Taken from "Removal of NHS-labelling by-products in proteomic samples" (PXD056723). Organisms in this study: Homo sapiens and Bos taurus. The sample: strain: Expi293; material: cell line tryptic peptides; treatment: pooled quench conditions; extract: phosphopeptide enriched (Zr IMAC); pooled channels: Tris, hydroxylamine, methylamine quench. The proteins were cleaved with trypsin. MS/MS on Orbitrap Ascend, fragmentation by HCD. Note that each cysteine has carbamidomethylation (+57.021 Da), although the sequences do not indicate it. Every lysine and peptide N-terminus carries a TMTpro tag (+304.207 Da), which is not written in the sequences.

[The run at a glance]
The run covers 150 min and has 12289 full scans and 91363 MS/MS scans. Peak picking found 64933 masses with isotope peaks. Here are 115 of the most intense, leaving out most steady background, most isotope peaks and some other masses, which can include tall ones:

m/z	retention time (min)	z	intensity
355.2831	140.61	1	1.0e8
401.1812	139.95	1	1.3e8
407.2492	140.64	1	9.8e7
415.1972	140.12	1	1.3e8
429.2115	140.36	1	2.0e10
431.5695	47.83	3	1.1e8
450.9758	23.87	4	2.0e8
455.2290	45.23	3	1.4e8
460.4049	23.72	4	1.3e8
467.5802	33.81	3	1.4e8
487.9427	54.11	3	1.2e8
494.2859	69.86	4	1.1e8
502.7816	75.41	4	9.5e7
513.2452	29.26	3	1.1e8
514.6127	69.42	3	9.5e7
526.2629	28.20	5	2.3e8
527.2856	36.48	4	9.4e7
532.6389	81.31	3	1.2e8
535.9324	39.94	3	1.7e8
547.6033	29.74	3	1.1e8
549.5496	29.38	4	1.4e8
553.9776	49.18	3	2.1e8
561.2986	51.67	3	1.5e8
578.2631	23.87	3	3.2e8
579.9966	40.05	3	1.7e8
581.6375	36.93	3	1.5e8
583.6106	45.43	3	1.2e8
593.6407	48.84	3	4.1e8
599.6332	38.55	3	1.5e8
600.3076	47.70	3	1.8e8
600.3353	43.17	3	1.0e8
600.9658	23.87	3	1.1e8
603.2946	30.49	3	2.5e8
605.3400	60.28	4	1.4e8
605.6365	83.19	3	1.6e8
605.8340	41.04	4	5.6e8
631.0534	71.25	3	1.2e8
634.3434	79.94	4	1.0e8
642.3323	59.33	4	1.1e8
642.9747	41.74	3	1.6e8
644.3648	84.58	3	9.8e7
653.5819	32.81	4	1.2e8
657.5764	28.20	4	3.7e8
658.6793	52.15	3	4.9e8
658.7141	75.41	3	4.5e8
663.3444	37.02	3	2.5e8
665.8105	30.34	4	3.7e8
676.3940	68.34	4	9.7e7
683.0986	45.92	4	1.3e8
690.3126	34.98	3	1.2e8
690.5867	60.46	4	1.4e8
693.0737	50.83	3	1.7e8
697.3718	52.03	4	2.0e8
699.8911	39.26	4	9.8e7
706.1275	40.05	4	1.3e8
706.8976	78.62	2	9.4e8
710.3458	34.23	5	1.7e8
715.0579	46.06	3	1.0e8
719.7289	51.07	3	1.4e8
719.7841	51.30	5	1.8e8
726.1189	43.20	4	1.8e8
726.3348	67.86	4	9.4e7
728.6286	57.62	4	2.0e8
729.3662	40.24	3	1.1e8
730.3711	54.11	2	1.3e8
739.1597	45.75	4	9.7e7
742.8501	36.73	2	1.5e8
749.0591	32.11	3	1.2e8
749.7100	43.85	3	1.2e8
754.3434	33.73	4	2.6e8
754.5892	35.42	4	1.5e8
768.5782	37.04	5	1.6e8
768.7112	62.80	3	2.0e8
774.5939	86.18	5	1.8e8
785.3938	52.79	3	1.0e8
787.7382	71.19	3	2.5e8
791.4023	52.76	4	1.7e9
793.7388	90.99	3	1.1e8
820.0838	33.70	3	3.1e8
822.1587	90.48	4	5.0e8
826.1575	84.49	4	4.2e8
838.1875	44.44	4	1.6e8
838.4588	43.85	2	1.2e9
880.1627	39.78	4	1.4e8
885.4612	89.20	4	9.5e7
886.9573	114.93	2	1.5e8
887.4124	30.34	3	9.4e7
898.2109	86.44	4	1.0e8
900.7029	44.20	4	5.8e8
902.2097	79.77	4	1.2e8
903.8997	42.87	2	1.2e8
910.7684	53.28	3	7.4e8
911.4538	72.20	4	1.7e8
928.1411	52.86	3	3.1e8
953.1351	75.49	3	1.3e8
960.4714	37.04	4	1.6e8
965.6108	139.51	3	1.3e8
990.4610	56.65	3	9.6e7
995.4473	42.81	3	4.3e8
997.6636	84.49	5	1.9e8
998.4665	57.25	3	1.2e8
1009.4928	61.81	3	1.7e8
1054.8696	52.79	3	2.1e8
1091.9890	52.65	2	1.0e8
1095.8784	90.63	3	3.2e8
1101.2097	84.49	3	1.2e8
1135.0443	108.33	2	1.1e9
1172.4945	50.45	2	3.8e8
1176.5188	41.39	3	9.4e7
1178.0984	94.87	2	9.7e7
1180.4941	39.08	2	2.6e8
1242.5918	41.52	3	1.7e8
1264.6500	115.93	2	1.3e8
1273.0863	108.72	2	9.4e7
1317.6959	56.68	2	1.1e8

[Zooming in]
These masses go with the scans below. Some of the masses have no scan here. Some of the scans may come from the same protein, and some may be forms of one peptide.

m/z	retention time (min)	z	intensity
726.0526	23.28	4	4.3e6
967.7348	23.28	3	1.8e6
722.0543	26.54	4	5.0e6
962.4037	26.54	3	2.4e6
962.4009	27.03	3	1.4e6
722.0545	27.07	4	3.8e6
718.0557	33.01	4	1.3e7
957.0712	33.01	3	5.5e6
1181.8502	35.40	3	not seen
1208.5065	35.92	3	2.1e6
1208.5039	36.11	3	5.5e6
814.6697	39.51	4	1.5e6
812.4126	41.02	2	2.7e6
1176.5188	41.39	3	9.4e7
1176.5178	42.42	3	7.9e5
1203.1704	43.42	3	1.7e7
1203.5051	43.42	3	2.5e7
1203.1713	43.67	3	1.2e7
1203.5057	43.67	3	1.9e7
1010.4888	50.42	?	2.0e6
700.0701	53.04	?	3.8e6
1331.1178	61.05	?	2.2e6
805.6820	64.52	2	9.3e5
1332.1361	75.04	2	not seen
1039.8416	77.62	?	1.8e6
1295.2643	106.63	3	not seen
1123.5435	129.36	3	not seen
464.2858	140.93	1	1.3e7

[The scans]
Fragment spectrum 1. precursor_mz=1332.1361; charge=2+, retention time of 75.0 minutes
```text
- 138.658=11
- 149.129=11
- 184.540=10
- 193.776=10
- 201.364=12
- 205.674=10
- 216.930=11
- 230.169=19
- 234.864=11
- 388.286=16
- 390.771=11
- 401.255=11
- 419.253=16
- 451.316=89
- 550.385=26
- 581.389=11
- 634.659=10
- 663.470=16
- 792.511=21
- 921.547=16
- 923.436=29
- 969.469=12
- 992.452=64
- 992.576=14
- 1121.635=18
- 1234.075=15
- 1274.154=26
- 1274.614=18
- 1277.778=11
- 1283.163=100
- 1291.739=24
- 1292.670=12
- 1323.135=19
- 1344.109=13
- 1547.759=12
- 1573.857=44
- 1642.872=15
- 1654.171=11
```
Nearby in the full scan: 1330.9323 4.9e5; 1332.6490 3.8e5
Possible peptides: {"NGTSGSDS[Phospho]PGQAVEAEEIVK": "confident, 98%"}
Protein: CTD small phosphatase-like protein 2 (CTDSPL2, Q05D32)
Fragment matches: 1283.16 is precursor-H3PO4^2+; 451.32 is y1; 992.45 is b8-H3PO4; 1573.86 is y12; 923.44 is b7; 550.39 is y2; 1291.74 is y9; 792.51 is y4; 1323.14 is precursor-H2O^2+; 1121.64 is y7; 419.25 is b1; 921.55 is y5; 663.47 is y3; 1642.87 is y13-H3PO4; 992.58 is y6

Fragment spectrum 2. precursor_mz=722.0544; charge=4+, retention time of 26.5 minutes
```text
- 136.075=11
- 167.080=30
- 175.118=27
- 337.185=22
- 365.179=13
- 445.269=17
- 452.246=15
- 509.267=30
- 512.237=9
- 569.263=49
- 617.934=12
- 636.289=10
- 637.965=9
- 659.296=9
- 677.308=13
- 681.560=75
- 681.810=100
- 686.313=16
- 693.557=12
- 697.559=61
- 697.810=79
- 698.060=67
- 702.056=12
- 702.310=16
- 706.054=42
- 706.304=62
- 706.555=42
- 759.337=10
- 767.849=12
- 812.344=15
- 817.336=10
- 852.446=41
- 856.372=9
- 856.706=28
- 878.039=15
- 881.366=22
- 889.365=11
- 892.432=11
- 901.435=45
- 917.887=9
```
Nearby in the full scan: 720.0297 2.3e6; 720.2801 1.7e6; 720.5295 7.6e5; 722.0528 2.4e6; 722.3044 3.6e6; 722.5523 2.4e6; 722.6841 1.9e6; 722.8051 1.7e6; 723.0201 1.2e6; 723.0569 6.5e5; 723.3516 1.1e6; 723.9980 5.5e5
Possible peptides: {"M[Oxidation]GPSGGEGMEPERRDS[Phospho]QDGSSYR": "leaning, 65%", "M[Oxidation]GPS[Phospho]GGEGMEPERRDSQDGSSYR": "doubtful, 20%"}
Protein: LIM and SH3 domain protein 1 (LASP1, Q14847)
Fragment matches, taking the likeliest candidate: 697.81 is precursor-H3PO4^4+ 13C; 698.06 is precursor-H3PO4^4+ 13C2; 706.30 is precursor-CH4SO^4+ 13C; 697.56 is precursor-H3PO4^4+; 569.26 is y5; 706.56 is precursor-CH4SO^4+ 13C2; 706.05 is precursor-CH4SO^4+; 509.27 is b2; 175.12 is y1; 445.27 is b2-CH4SO; 812.34 is y7; 452.25 is b1; 767.85 is y13-H3PO4^2+; 136.08 is imm Y; 636.29 is b15^3+; 512.24 is y4

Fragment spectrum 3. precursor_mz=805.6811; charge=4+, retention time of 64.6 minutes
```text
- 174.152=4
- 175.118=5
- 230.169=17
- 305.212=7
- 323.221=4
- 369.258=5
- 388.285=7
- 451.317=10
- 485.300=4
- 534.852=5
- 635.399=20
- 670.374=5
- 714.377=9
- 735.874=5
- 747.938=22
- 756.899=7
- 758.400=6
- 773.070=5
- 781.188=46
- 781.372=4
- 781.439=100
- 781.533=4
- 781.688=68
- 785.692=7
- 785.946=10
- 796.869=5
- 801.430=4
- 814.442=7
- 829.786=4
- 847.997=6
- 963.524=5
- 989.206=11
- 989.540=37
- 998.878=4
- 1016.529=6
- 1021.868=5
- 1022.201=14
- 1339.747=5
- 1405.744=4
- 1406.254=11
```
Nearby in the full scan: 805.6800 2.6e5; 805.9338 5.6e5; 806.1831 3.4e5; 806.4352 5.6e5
Possible peptides: {"KYS[Phospho]EVDDSLPSGGEKPSK": "fairly confident, 90%"}
Protein: CTD small phosphatase-like protein 2 (CTDSPL2, Q05D32)
Fragment matches: 781.44 is precursor-H3PO4^4+ 13C; 781.69 is precursor-H3PO4^4+ 13C2; 781.19 is precursor-H3PO4^4+; 747.94 is y9^2+; 635.40 is y3; 451.32 is y1; 714.38 is b7-H3PO4^2+; 305.21 is whole tag; 814.44 is b9-H3PO4^2+; 848.00 is y11^2+; 369.26 is b1^2+; 801.43 is precursor-NH3^4+; 485.30 is b3-H3PO4^2+

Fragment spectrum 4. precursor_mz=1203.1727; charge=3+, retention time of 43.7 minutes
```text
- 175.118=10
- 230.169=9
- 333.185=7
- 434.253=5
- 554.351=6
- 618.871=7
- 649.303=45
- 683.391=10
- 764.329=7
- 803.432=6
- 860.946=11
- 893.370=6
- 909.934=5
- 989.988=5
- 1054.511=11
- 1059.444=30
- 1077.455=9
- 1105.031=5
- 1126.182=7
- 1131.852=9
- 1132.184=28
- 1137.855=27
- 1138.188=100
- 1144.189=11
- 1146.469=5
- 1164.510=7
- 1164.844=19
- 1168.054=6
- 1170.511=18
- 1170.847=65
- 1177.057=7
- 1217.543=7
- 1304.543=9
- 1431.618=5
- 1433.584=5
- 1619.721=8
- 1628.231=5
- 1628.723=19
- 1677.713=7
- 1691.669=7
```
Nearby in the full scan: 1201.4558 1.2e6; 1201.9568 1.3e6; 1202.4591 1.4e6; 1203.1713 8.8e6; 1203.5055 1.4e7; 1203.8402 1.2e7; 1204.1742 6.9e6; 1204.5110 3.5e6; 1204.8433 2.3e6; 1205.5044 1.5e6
Possible peptides: {"EKLQEEGGGS[Phospho]DEEETGS[Phospho]PSEDGMQSAR": "leaning, 65%", "EKLQEEGGGS[Phospho]DEEETGSPS[Phospho]EDGMQSAR": "doubtful, 30%"}
Protein: Periodic tryptophan protein 1 homolog (PWP1, Q13610)
Fragment matches, taking the likeliest candidate: 1170.85 is precursor-H3PO4^3+ 13C; 649.30 is y6; 1059.44 is y10-H2O; 1170.51 is precursor-H3PO4^3+; 860.95 is b11-H3PO4^2+; 1054.51 is b14-H3PO4^2+; 683.39 is b6^2+; 175.12 is y1; 1077.46 is y10; 1304.54 is y13-H3PO4; 618.87 is b5^2+; 333.19 is y3; 764.33 is y7; 1691.67 is y16-H3PO4; 554.35 is b4^2+; 803.43 is b10-H3PO4^2+; 893.37 is y8; 989.99 is b13-H3PO4^2+; 1146.47 is y11-H3PO4; 1105.03 is b15-H3PO4^2+; 434.25 is b1; 909.93 is b11^2+; 1433.58 is y14-H3PO4

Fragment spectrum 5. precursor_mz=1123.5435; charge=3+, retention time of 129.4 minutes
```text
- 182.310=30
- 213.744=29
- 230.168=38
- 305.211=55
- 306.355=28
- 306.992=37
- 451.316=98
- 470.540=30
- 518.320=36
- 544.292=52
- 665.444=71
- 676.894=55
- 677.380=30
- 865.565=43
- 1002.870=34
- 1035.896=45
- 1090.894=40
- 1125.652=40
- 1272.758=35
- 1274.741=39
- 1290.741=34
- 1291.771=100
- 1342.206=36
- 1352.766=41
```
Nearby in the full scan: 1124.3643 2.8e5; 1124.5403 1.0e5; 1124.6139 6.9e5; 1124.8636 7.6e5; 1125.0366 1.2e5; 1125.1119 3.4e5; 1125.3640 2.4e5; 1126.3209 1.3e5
Possible peptides: no peptide assigned

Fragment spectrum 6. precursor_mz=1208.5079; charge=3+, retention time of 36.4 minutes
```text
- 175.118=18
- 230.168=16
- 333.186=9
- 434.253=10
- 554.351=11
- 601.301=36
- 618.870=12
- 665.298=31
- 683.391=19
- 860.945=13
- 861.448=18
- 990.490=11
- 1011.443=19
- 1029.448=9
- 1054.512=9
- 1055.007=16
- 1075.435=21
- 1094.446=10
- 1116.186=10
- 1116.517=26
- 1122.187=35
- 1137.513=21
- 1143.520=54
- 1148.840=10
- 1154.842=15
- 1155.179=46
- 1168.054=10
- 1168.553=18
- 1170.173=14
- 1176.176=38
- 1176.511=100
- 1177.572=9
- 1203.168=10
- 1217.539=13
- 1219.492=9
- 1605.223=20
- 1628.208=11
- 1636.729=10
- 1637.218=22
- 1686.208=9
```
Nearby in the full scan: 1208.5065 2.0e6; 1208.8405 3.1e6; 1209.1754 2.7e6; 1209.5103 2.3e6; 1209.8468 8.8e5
Possible peptides: {"EKLQEEGGGS[Phospho]DEEETGSPS[Phospho]EDGM[Oxidation]QSAR": "leaning, 70%", "EKLQEEGGGS[Phospho]DEEETGS[Phospho]PSEDGM[Oxidation]QSAR": "doubtful, 20%"}
Protein: Periodic tryptophan protein 1 homolog (PWP1, Q13610)
Fragment matches, taking the likeliest candidate: 601.30 is y6-CH4SO; 665.30 is y6; 1075.44 is y10-H3PO4; 683.39 is b6^2+; 861.45 is b11-H3PO4^2+ 13C; 175.12 is y1; 1055.01 is b14-H3PO4^2+ 13C; 860.95 is b11-H3PO4^2+; 1217.54 is b17-NH3^2+; 618.87 is b5^2+; 554.35 is b4^2+; 434.25 is b1; 1219.49 is y12-H3PO4; 333.19 is y3; 1054.51 is b14-H3PO4^2+

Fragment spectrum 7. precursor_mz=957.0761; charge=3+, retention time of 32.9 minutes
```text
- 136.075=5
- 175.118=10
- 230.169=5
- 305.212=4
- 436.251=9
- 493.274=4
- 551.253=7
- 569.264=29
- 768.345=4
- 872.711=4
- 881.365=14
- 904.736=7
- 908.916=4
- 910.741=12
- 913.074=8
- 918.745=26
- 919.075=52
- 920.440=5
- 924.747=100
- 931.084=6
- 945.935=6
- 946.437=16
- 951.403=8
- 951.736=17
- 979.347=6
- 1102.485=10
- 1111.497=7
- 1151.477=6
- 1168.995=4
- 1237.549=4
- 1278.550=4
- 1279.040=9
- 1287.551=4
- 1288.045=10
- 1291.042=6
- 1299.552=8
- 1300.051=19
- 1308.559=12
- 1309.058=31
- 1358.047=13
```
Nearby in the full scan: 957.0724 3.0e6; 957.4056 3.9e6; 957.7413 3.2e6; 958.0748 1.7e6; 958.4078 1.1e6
Possible peptides: {"MGPSGGEGMEPERRDS[Phospho]QDGSSYR": "leaning, 75%", "MGPSGGEGMEPERRDSQDGS[Phospho]SYR": "doubtful, 5%", "MGPSGGEGMEPERRDSQDGSS[Phospho]YR": "doubtful, 5%"}
Protein: LIM and SH3 domain protein 1 (LASP1, Q14847)
Fragment matches, taking the likeliest candidate: 569.26 is y5; 951.74 is precursor-NH3^3+ 13C; 881.37 is y14^2+; 175.12 is y1; 436.25 is b1; 951.40 is precursor-NH3^3+; 551.25 is y5-H2O; 945.94 is b15^2+; 979.35 is y8; 136.08 is imm Y; 920.44 is b7; 1237.55 is b10; 305.21 is whole tag; 493.27 is b2

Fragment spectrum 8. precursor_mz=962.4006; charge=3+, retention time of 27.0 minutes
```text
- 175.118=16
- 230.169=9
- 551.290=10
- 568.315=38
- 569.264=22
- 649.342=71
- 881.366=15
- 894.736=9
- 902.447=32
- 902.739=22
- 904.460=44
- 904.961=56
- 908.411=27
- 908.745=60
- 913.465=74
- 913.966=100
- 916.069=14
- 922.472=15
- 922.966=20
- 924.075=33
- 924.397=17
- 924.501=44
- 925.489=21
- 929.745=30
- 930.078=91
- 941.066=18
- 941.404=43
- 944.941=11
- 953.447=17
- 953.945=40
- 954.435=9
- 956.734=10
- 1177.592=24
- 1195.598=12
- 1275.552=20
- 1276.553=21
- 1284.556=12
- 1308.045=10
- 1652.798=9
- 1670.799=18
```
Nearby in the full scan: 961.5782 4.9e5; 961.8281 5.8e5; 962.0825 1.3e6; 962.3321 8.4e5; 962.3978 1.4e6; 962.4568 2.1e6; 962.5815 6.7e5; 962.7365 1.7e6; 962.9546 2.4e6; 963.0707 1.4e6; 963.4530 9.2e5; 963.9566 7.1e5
Possible peptides: {"M[Oxidation]GPSGGEGMEPERRDS[Phospho]QDGSSYR": "doubtful, 35%", "MGPS[Phospho]GGEGM[Oxidation]EPERRDSQDGSSYR": "doubtful, 15%", "MGPSGGEGM[Oxidation]EPERRDS[Phospho]QDGSSYR": "doubtful, 10%"}
Protein: LIM and SH3 domain protein 1 (LASP1, Q14847), if the peptide is right
Fragment matches, taking the likeliest candidate: 930.08 is precursor-H3PO4^3+ 13C; 953.95 is b15^2+; 929.75 is precursor-H3PO4^3+; 569.26 is y5; 175.12 is y1; 881.37 is y14^2+; 944.94 is b15-H2O^2+; 956.73 is precursor-NH3^3+

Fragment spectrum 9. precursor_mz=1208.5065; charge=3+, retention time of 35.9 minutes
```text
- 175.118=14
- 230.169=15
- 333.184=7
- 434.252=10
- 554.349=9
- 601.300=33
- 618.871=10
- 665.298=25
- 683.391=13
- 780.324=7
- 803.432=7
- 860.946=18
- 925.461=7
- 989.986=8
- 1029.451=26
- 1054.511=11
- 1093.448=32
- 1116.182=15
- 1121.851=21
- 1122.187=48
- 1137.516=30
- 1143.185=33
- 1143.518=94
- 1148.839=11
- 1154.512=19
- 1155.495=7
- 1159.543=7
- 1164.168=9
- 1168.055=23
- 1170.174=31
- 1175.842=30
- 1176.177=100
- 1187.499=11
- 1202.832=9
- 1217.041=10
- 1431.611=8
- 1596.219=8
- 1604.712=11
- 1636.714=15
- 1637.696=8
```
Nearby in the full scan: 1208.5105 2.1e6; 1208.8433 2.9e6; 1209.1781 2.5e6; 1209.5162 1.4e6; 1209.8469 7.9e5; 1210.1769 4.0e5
Possible peptides: {"EKLQEEGGGS[Phospho]DEEETGS[Phospho]PSEDGM[Oxidation]QSAR": "fairly confident, 90%", "EKLQEEGGGS[Phospho]DEEET[Phospho]GSPSEDGM[Oxidation]QSAR": "doubtful, 5%"}
Protein: Periodic tryptophan protein 1 homolog (PWP1, Q13610)
Fragment matches, taking the likeliest candidate: 1176.18 is precursor-H3PO4^3+ 13C; 601.30 is y6-CH4SO; 1093.45 is y10; 1175.84 is precursor-H3PO4^3+; 1029.45 is y10-CH4SO; 665.30 is y6; 860.95 is b11-H3PO4^2+; 175.12 is y1; 683.39 is b6^2+; 1054.51 is b14-H3PO4^2+; 1217.04 is b17-H3PO4^2+; 618.87 is b5^2+; 434.25 is b1; 554.35 is b4^2+; 1202.83 is precursor-NH3^3+; 989.99 is b13-H3PO4^2+; 925.46 is b12-H3PO4^2+; 333.18 is y3; 803.43 is b10-H3PO4^2+; 780.32 is y7

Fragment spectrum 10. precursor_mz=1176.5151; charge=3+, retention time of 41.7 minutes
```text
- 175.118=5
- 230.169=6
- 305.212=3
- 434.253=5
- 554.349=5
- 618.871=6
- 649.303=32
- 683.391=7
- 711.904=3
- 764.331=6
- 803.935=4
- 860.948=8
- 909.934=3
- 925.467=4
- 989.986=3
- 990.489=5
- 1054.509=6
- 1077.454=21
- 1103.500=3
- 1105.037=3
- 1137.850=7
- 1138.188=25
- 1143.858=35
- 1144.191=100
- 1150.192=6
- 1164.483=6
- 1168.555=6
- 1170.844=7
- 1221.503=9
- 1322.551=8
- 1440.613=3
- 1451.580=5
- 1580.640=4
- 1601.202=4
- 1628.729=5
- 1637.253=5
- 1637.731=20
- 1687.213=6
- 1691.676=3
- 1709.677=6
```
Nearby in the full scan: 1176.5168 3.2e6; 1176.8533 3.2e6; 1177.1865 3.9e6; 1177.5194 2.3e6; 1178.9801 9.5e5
Against scan 9, the neutral mass is about 95.97 Da lighter. The peaks in common include that scan's b1, b4^2+, b5^2+, b6^2+ and y1.
Possible peptides: {"EKLQEEGGGS[Phospho]DEEETGSPSEDGMQSAR": "confident, 99%"}
Protein: Periodic tryptophan protein 1 homolog (PWP1, Q13610)
Fragment matches: 1144.19 is precursor-H3PO4^3+ 13C; 1143.86 is precursor-H3PO4^3+; 649.30 is y6; 1077.45 is y10; 1221.50 is y12; 1322.55 is y13; 860.95 is b11-H3PO4^2+; 683.39 is b6^2+; 1170.84 is precursor-NH3^3+; 1054.51 is b14-H3PO4^2+; 618.87 is b5^2+; 764.33 is y7; 1709.68 is y16; 1164.48 is y11; 175.12 is y1; 434.25 is b1; 554.35 is b4^2+; 1451.58 is y14; 990.49 is b13-H3PO4^2+ 13C; 1580.64 is y15; 925.47 is b12-H3PO4^2+; 1103.50 is b14^2+; 1105.04 is b15-H3PO4^2+; 1691.68 is y16-H2O; 711.90 is b7^2+; 909.93 is b11^2+; 989.99 is b13-H3PO4^2+; 305.21 is whole tag

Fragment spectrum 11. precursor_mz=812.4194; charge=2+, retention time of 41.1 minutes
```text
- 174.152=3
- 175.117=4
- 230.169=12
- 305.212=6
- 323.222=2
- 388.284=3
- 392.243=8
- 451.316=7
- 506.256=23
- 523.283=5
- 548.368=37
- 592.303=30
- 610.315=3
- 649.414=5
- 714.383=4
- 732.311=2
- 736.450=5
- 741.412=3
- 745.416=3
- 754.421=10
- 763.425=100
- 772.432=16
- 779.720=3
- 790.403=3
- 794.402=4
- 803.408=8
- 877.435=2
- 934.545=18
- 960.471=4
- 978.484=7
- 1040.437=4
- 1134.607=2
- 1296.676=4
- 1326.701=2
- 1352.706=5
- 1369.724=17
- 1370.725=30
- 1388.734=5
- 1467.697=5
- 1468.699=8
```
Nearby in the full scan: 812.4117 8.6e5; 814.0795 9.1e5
Possible peptides: {"SMS[Phospho]PTSTPK": "confident, 98%"}
Protein: Pre-mRNA cleavage complex 2 protein Pcf11 (PCF11, O94913)
Fragment matches: 763.43 is precursor-H3PO4^2+; 548.37 is y2; 592.30 is b3-H3PO4; 934.55 is y6; 392.24 is b1; 803.41 is precursor-H2O^2+; 451.32 is y1; 978.48 is b7-H3PO4; 305.21 is whole tag; 523.28 is b2; 649.41 is y3; 736.45 is y4; 790.40 is b5-H3PO4; 1134.61 is y8-H3PO4; 877.44 is b6-H3PO4

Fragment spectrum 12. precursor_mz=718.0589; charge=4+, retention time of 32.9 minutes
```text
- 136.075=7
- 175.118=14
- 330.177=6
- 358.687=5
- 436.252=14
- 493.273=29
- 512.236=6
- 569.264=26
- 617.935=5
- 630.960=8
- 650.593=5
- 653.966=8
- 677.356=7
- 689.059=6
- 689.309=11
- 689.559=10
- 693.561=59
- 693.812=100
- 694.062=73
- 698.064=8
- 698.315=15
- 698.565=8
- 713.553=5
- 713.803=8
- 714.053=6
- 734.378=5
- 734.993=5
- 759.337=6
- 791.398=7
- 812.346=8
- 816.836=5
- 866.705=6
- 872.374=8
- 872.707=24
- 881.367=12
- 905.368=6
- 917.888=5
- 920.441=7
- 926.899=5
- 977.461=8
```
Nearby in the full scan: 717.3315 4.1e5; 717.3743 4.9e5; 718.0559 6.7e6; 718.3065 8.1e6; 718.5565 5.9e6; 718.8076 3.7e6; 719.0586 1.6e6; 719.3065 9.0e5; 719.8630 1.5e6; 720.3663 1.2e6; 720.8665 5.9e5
Possible peptides: {"MGPSGGEGMEPERRDS[Phospho]QDGSSYR": "confident, 99%"}
Protein: LIM and SH3 domain protein 1 (LASP1, Q14847)
Fragment matches: 693.81 is precursor-H3PO4^4+ 13C; 694.06 is precursor-H3PO4^4+ 13C2; 693.56 is precursor-H3PO4^4+; 493.27 is b2; 569.26 is y5; 436.25 is b1; 175.12 is y1; 812.35 is y7; 977.46 is b8; 713.80 is precursor-NH3^4+; 630.96 is b15^3+; 920.44 is b7; 791.40 is b6; 136.08 is imm Y; 677.36 is b4; 714.05 is precursor-NH3^4+ 13C; 816.84 is y13^2+; 650.59 is y16^3+; 713.55 is precursor-H2O^4+; 734.38 is b5

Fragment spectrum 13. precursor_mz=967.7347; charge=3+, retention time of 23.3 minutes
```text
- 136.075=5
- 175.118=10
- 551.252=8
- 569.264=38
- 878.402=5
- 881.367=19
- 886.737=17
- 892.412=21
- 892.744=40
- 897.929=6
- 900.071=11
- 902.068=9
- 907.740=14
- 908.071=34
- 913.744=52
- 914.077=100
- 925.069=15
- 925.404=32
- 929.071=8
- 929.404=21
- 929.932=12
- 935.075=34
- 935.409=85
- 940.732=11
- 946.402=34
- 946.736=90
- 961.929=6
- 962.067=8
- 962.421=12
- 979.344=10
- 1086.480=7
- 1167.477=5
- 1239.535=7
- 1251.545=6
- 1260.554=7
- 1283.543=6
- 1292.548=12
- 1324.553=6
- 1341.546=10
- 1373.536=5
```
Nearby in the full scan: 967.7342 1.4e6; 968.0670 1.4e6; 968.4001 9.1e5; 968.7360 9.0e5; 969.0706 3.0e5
Possible peptides: {"M[Oxidation]GPSGGEGM[Oxidation]EPERRDS[Phospho]QDGSSYR": "tentative, 50%"}
Protein: LIM and SH3 domain protein 1 (LASP1, Q14847), if the peptide is right
Fragment matches: 946.74 is precursor-CH4SO^3+ 13C; 935.41 is precursor-H3PO4^3+ 13C; 569.26 is y5; 935.08 is precursor-H3PO4^3+; 946.40 is precursor-CH4SO^3+; 175.12 is y1; 979.34 is y8; 551.25 is y5-H2O; 962.07 is precursor-NH3^3+; 961.93 is b15^2+; 136.08 is imm Y

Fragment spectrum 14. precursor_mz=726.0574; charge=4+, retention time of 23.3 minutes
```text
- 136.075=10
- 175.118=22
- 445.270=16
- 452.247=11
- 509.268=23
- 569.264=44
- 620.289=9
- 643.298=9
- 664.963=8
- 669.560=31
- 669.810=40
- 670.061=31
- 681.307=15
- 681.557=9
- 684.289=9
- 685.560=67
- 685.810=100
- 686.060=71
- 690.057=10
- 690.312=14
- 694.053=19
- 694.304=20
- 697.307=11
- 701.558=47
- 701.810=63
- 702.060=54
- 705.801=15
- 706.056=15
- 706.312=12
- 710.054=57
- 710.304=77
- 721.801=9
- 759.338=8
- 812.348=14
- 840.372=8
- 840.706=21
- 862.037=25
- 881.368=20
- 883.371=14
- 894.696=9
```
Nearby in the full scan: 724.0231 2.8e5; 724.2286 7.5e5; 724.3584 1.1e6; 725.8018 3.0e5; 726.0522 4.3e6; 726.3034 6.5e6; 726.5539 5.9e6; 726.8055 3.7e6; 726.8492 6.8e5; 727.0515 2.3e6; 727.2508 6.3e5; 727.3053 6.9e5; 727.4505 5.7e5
Compared with scan 12, this peptide measures about 31.99 Da heavier. The peaks in common include scan 12's y1, y5 and y7.
Possible peptides: {"M[Oxidation]GPS[Phospho]GGEGM[Oxidation]EPERRDSQDGSSYR": "leaning, 70%", "M[Oxidation]GPSGGEGM[Oxidation]EPERRDS[Phospho]QDGSSYR": "doubtful, 20%"}
Protein: LIM and SH3 domain protein 1 (LASP1, Q14847)
Fragment matches, taking the likeliest candidate: 710.30 is y19^3+; 701.81 is precursor-H3PO4^4+ 13C; 710.05 is precursor-CH4SO^4+; 702.06 is precursor-H3PO4^4+ 13C2; 701.56 is precursor-H3PO4^4+; 569.26 is y5; 509.27 is b2; 175.12 is y1; 881.37 is y8-H2O; 445.27 is b2-CH4SO; 812.35 is y7; 452.25 is b1; 136.08 is imm Y; 721.80 is precursor-NH3^4+; 684.29 is y6

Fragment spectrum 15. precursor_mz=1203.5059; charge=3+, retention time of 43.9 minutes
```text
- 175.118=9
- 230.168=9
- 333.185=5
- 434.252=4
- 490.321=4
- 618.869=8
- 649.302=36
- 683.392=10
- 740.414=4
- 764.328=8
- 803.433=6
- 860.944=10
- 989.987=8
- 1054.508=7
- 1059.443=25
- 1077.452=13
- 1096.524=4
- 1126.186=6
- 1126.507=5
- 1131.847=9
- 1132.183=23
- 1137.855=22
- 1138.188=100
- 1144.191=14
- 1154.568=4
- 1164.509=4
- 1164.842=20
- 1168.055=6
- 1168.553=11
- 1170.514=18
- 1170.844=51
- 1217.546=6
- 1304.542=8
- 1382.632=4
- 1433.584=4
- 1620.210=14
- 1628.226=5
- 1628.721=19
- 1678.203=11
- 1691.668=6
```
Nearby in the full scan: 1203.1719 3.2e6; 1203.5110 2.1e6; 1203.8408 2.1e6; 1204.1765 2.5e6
Possible peptides: {"EKLQEEGGGS[Phospho]DEEETGS[Phospho]PSEDGMQSAR at M+1": "fairly confident, 95%"}
Protein: Periodic tryptophan protein 1 homolog (PWP1, Q13610)
Fragment matches: 1170.84 is precursor-H3PO4^3+ 13C; 649.30 is y6; 1059.44 is y10-H2O; 1170.51 is precursor-H3PO4^3+; 1077.45 is y10; 683.39 is b6^2+; 860.94 is b11-H3PO4^2+; 175.12 is y1; 764.33 is y7; 989.99 is b13-H3PO4^2+; 618.87 is b5^2+; 1304.54 is y13-H3PO4; 1054.51 is b14-H3PO4^2+; 803.43 is b10-H3PO4^2+; 1691.67 is y16-H3PO4; 333.19 is y3; 434.25 is b1; 1433.58 is y14-H3PO4; 490.32 is b3^2+; 740.41 is b8^2+

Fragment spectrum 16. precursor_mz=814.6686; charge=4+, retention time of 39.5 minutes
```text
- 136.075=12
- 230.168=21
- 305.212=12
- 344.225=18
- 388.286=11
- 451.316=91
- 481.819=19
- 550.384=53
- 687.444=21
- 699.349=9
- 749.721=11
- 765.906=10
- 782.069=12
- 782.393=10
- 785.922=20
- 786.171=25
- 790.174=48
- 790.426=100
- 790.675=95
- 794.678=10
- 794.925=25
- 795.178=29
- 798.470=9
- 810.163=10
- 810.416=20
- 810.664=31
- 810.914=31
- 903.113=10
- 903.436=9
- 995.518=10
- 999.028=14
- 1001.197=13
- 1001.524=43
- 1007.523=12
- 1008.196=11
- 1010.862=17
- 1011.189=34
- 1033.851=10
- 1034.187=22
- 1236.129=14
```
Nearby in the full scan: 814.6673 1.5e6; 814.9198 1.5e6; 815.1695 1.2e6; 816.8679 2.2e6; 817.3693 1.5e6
Possible peptides: {"RKS[Phospho]QVNGEAGSYEMTNQHVK": "leaning, 75%", "RKSQVNGEAGS[Phospho]YEMTNQHVK": "doubtful, 10%"}
Protein: CTD small phosphatase-like protein 2 (CTDSPL2, Q05D32)
Fragment matches, taking the likeliest candidate: 790.43 is precursor-H3PO4^4+ 13C; 790.68 is precursor-H3PO4^4+ 13C2; 451.32 is y1; 550.38 is y2; 790.17 is precursor-H3PO4^4+; 810.91 is precursor-NH3^4+ 13C2; 810.66 is precursor-NH3^4+ 13C; 687.44 is y3; 785.92 is b8-NH3^2+; 810.42 is precursor-NH3^4+; 481.82 is b3-H3PO4^2+; 344.23 is y3^2+; 1236.13 is b17-H3PO4^2+; 999.03 is b13-H3PO4^2+; 136.08 is imm Y; 305.21 is whole tag; 810.16 is precursor-H2O^4+; 798.47 is y4-NH3

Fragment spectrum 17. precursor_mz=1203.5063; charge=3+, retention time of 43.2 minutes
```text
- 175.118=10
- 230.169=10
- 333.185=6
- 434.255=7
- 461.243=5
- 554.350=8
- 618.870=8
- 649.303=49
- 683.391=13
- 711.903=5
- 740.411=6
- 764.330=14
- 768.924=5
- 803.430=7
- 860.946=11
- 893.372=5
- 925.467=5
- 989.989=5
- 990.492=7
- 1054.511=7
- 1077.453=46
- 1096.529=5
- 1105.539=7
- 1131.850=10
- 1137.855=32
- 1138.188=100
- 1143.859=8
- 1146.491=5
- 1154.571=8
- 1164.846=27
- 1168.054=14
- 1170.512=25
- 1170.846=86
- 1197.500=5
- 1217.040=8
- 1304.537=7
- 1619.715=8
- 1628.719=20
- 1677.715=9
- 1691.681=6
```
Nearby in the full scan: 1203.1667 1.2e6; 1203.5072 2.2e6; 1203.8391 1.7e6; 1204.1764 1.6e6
Possible peptides: {"EKLQEEGGGS[Phospho]DEEETGS[Phospho]PSEDGMQSAR at M+1": "fairly confident, 95%"}
Protein: Periodic tryptophan protein 1 homolog (PWP1, Q13610)
Fragment matches: 1170.85 is precursor-H3PO4^3+ 13C; 649.30 is y6; 1077.45 is y10; 1170.51 is precursor-H3PO4^3+; 764.33 is y7; 683.39 is b6^2+; 860.95 is b11-H3PO4^2+; 175.12 is y1; 618.87 is b5^2+; 1217.04 is b17-H3PO4^2+; 554.35 is b4^2+; 990.49 is b13-H3PO4^2+ 13C; 434.26 is b1; 803.43 is b10-H3PO4^2+; 1304.54 is y13-H3PO4; 1054.51 is b14-H3PO4^2+; 333.19 is y3; 1691.68 is y16-H3PO4; 740.41 is b8^2+; 461.24 is y4; 1197.50 is precursor-NH3^3+; 711.90 is b7^2+; 768.92 is b9^2+; 989.99 is b13-H3PO4^2+; 893.37 is y8; 925.47 is b12-H3PO4^2+

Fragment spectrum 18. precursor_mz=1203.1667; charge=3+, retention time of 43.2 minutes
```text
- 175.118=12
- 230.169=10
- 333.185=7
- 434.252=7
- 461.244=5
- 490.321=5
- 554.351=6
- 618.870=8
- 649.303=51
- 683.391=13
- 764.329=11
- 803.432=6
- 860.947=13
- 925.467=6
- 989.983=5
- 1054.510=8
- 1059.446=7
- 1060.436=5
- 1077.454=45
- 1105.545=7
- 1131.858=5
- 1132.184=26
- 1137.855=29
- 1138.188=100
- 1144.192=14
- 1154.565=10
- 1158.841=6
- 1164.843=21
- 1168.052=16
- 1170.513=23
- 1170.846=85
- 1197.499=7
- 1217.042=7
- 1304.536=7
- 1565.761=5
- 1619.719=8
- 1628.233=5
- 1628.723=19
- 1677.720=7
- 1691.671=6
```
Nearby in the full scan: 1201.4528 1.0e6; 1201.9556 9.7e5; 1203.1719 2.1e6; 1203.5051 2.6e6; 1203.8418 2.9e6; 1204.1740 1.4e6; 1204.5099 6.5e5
Relative to scan 10, this peptide measures about 79.95 Da heavier. Recurring here: scan 10's b1, b4^2+, b5^2+, b6^2+, y1, y6, y7 and y10.
Possible peptides: {"EKLQEEGGGS[Phospho]DEEETGS[Phospho]PSEDGMQSAR": "fairly confident, 95%"}
Protein: Periodic tryptophan protein 1 homolog (PWP1, Q13610)
Fragment matches: 1170.85 is precursor-H3PO4^3+ 13C; 649.30 is y6; 1077.45 is y10; 1170.51 is precursor-H3PO4^3+; 860.95 is b11-H3PO4^2+; 683.39 is b6^2+; 175.12 is y1; 764.33 is y7; 1054.51 is b14-H3PO4^2+; 618.87 is b5^2+; 333.19 is y3; 434.25 is b1; 1059.45 is y10-H2O; 1217.04 is b17-H3PO4^2+; 1304.54 is y13-H3PO4; 1197.50 is precursor-NH3^3+; 925.47 is b12-H3PO4^2+; 554.35 is b4^2+; 1691.67 is y16-H3PO4; 803.43 is b10-H3PO4^2+; 989.98 is b13-H3PO4^2+; 461.24 is y4; 490.32 is b3^2+; 1060.44 is y10-NH3

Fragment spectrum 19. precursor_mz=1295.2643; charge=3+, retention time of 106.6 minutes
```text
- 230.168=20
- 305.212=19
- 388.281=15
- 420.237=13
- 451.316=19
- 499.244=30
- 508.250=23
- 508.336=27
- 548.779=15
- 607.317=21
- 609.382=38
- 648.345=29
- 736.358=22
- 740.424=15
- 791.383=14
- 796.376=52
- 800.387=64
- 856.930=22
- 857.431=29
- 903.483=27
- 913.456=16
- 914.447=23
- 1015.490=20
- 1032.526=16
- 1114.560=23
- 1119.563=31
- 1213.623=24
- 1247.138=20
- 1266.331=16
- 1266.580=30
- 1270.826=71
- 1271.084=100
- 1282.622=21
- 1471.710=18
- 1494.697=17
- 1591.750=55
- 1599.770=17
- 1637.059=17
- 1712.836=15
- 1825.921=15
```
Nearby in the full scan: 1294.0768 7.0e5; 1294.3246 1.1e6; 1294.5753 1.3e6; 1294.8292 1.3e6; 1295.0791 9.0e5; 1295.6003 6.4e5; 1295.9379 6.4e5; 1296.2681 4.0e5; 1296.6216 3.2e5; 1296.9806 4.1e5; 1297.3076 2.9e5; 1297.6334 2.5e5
Possible peptides: {"DIDHETVVEEQIIGENS[Phospho]PPDYSEYMTGK": "confident, 99%"}
Protein: Transcriptional repressor protein YY1 (YY1, P25490)
Fragment matches: 800.39 is b11^2+; 1591.75 is y11; 796.38 is y11^2+; 609.38 is y3; 1119.56 is y7; 499.24 is b6-H2O^2+; 857.43 is b12^2+ 13C; 648.35 is b3; 508.34 is y2; 903.48 is y5; 1213.62 is b8; 1114.56 is b7; 914.45 is b5; 508.25 is b6^2+; 736.36 is b10^2+; 856.93 is b12^2+; 607.32 is b8^2+; 1282.62 is y8; 1015.49 is b6; 451.32 is y1; 305.21 is whole tag; 1471.71 is b10; 1494.70 is y10; 1599.77 is b11; 1032.53 is y6; 1825.92 is b13; 740.42 is y4; 1712.84 is b12; 548.78 is b7-H2O^2+; 791.38 is b11-H2O^2+; 420.24 is b1

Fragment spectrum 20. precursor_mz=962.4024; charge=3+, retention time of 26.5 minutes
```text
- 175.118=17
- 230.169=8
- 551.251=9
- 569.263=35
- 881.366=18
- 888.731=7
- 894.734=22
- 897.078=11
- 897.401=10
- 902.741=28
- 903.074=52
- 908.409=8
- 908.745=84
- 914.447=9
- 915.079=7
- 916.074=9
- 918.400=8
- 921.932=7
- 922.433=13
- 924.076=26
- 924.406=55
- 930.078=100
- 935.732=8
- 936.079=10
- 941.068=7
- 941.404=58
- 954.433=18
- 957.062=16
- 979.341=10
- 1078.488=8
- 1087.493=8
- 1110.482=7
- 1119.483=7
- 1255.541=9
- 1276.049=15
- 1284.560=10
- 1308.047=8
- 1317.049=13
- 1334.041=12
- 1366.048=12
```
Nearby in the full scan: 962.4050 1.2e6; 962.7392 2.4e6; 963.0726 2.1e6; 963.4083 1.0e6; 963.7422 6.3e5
Possible peptides: {"M[Oxidation]GPSGGEGMEPERRDS[Phospho]QDGSSYR": "doubtful, 25%", "M[Oxidation]GPS[Phospho]GGEGMEPERRDSQDGSSYR": "doubtful, 15%", "MGPSGGEGM[Oxidation]EPERRDS[Phospho]QDGSSYR": "doubtful, 5%"}
Protein: LIM and SH3 domain protein 1 (LASP1, Q14847), if the peptide is right
Fragment matches, taking the likeliest candidate: 569.26 is y5; 881.37 is y14^2+; 175.12 is y1; 979.34 is y8; 551.25 is y5-H2O

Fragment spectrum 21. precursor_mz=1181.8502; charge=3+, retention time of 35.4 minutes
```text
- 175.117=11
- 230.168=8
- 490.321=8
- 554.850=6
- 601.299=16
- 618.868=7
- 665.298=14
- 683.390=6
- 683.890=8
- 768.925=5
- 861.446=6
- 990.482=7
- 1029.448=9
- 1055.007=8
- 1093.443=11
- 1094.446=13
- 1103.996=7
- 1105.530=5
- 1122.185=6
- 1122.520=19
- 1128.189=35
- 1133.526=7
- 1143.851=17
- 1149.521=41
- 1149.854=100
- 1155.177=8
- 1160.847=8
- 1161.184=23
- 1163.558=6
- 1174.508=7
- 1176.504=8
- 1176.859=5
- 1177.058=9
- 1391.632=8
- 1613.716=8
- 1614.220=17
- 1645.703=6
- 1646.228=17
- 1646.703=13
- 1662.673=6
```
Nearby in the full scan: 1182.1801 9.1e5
Compared with scan 9, this peptide measures about 79.97 Da lighter. Recurring here: scan 9's b5^2+, b6^2+, y1, y6 and y10.
Possible peptides: {"EKLQEEGGGSDEEETGS[Phospho]PSEDGM[Oxidation]QSAR": "leaning, 65%", "EKLQEEGGGS[Phospho]DEEETGSPSEDGM[Oxidation]QSAR": "doubtful, 15%", "EKLQEEGGGSDEEET[Phospho]GSPSEDGM[Oxidation]QSAR": "doubtful, 10%"}
Protein: Periodic tryptophan protein 1 homolog (PWP1, Q13610)
Fragment matches, taking the likeliest candidate: 601.30 is y6-CH4SO; 665.30 is y6; 1094.45 is y10 13C; 1093.44 is y10; 175.12 is y1; 1029.45 is y10-CH4SO; 1177.06 is b17-H3PO4^2+; 683.89 is b6^2+ 13C; 490.32 is b3^2+; 1055.01 is b14-NH3^2+; 618.87 is b5^2+; 990.48 is b13-NH3^2+; 683.39 is b6^2+; 861.45 is b11-NH3^2+; 768.93 is b9^2+; 1105.53 is b15-NH3^2+

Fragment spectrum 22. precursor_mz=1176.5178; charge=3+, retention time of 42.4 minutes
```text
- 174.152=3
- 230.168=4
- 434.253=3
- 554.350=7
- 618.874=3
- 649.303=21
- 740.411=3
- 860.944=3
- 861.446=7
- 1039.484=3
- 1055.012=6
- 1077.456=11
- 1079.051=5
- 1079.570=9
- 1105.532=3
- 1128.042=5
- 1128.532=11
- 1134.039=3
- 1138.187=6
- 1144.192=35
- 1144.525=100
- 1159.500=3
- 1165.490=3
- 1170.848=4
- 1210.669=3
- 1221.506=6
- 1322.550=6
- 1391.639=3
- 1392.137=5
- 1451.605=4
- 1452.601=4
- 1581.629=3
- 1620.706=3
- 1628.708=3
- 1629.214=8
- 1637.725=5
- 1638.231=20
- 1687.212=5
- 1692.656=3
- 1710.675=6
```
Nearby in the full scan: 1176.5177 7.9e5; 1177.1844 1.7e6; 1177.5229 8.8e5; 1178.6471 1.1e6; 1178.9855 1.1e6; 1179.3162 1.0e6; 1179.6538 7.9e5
Same precursor as scan 10. The peaks in common include that scan's b1, b4^2+, b5^2+, y6, y10, y12, y13 and y14.
Possible peptides: {"EKLQEEGGGS[Phospho]DEEETGSPSEDGMQSAR": "fairly confident, 90%"}
Protein: Periodic tryptophan protein 1 homolog (PWP1, Q13610)
Fragment matches: 649.30 is y6; 1077.46 is y10; 554.35 is b4^2+; 1322.55 is y13; 1221.51 is y12; 1452.60 is y14 13C; 1451.61 is y14; 1170.85 is precursor-NH3^3+; 618.87 is b5^2+; 740.41 is b8^2+; 860.94 is b11-H3PO4^2+; 1692.66 is y16-NH3; 434.25 is b1

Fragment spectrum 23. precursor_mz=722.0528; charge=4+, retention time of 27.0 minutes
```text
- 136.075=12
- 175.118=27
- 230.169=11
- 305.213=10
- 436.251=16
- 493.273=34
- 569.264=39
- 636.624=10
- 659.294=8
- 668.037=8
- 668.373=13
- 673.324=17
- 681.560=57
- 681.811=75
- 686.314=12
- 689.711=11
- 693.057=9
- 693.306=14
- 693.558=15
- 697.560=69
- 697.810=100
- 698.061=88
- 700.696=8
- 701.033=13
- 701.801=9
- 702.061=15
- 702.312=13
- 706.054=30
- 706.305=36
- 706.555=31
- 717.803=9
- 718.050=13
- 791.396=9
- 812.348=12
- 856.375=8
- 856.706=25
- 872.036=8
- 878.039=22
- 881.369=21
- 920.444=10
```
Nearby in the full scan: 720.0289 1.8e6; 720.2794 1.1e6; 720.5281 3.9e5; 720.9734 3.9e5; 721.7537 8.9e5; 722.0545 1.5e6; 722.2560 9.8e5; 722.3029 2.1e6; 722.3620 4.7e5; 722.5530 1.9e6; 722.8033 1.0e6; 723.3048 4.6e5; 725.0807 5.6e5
Against scan 12, this peptide measures about 15.98 Da heavier. Shared peaks include scan 12's b1, b2, b6, b7, y1, y5 and y7.
Possible peptides: {"MGPSGGEGM[Oxidation]EPERRDS[Phospho]QDGSSYR": "fairly confident, 85%"}
Protein: LIM and SH3 domain protein 1 (LASP1, Q14847)
Fragment matches: 697.81 is precursor-H3PO4^4+ 13C; 698.06 is precursor-H3PO4^4+ 13C2; 697.56 is precursor-H3PO4^4+; 569.26 is y5; 706.31 is precursor-CH4SO^4+ 13C; 493.27 is b2; 706.56 is precursor-CH4SO^4+ 13C2; 706.05 is precursor-CH4SO^4+; 175.12 is y1; 436.25 is b1; 718.05 is precursor-NH3^4+ 13C; 136.08 is imm Y; 812.35 is y7; 305.21 is whole tag; 920.44 is b7; 717.80 is precursor-NH3^4+; 791.40 is b6

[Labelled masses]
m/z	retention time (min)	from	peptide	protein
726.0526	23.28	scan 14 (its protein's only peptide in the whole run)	M[Oxidation]GPS[Phospho]GGEGM[Oxidation]EPERRDSQDGSSYR (site uncertain)	LASP1 (rests on one peptide)
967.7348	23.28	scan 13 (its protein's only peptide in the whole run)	M[Oxidation]GPSGGEGM[Oxidation]EPERRDS[Phospho]QDGSSYR (only a guess)	LASP1, if the peptide is right (rests on one peptide)
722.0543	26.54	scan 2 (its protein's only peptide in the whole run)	M[Oxidation]GPSGGEGMEPERRDS[Phospho]QDGSSYR (site uncertain)	LASP1 (rests on one peptide)
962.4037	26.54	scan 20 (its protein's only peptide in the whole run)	M[Oxidation]GPSGGEGMEPERRDS[Phospho]QDGSSYR (only a guess)	LASP1, if the peptide is right (rests on one peptide)
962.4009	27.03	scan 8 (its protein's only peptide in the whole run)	M[Oxidation]GPSGGEGMEPERRDS[Phospho]QDGSSYR (only a guess)	LASP1, if the peptide is right (rests on one peptide)
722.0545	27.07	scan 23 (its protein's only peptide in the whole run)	MGPSGGEGM[Oxidation]EPERRDS[Phospho]QDGSSYR	LASP1 (rests on one peptide)
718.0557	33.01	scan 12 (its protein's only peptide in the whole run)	MGPSGGEGMEPERRDS[Phospho]QDGSSYR	LASP1 (rests on one peptide)
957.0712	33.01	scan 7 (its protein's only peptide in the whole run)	MGPSGGEGMEPERRDS[Phospho]QDGSSYR (site uncertain)	LASP1 (rests on one peptide)
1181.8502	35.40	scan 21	EKLQEEGGGSDEEETGS[Phospho]PSEDGM[Oxidation]QSAR (site uncertain)	PWP1
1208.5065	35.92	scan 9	EKLQEEGGGS[Phospho]DEEETGS[Phospho]PSEDGM[Oxidation]QSAR (site uncertain)	PWP1
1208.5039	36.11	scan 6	EKLQEEGGGS[Phospho]DEEETGSPS[Phospho]EDGM[Oxidation]QSAR (site uncertain)	PWP1
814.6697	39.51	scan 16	RKS[Phospho]QVNGEAGSYEMTNQHVK (site uncertain)	CTDSPL2
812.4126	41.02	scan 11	SMS[Phospho]PTSTPK	PCF11
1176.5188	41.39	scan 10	EKLQEEGGGS[Phospho]DEEETGSPSEDGMQSAR	PWP1
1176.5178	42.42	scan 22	EKLQEEGGGS[Phospho]DEEETGSPSEDGMQSAR	PWP1
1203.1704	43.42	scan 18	EKLQEEGGGS[Phospho]DEEETGS[Phospho]PSEDGMQSAR	PWP1
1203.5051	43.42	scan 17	EKLQEEGGGS[Phospho]DEEETGS[Phospho]PSEDGMQSAR at M+1	PWP1
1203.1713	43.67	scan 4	EKLQEEGGGS[Phospho]DEEETGS[Phospho]PSEDGMQSAR (site uncertain)	PWP1
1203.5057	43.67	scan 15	EKLQEEGGGS[Phospho]DEEETGS[Phospho]PSEDGMQSAR at M+1	PWP1
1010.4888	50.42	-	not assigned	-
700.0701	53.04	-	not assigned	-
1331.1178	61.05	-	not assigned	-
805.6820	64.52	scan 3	KYS[Phospho]EVDDSLPSGGEKPSK	CTDSPL2
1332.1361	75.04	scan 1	NGTSGSDS[Phospho]PGQAVEAEEIVK	CTDSPL2
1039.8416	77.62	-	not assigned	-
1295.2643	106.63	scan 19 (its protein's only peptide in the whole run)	DIDHETVVEEQIIGENS[Phospho]PPDYSEYMTGK	YY1 (rests on one peptide)
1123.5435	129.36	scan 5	not assigned	-
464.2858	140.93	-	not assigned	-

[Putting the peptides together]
- Scans 1, 3 and 16: 3 peptides of CTD small phosphatase-like protein 2 (CTDSPL2, Q05D32). These scans cover residues 26-43, 102-121 and 158-177 of its 466 residues.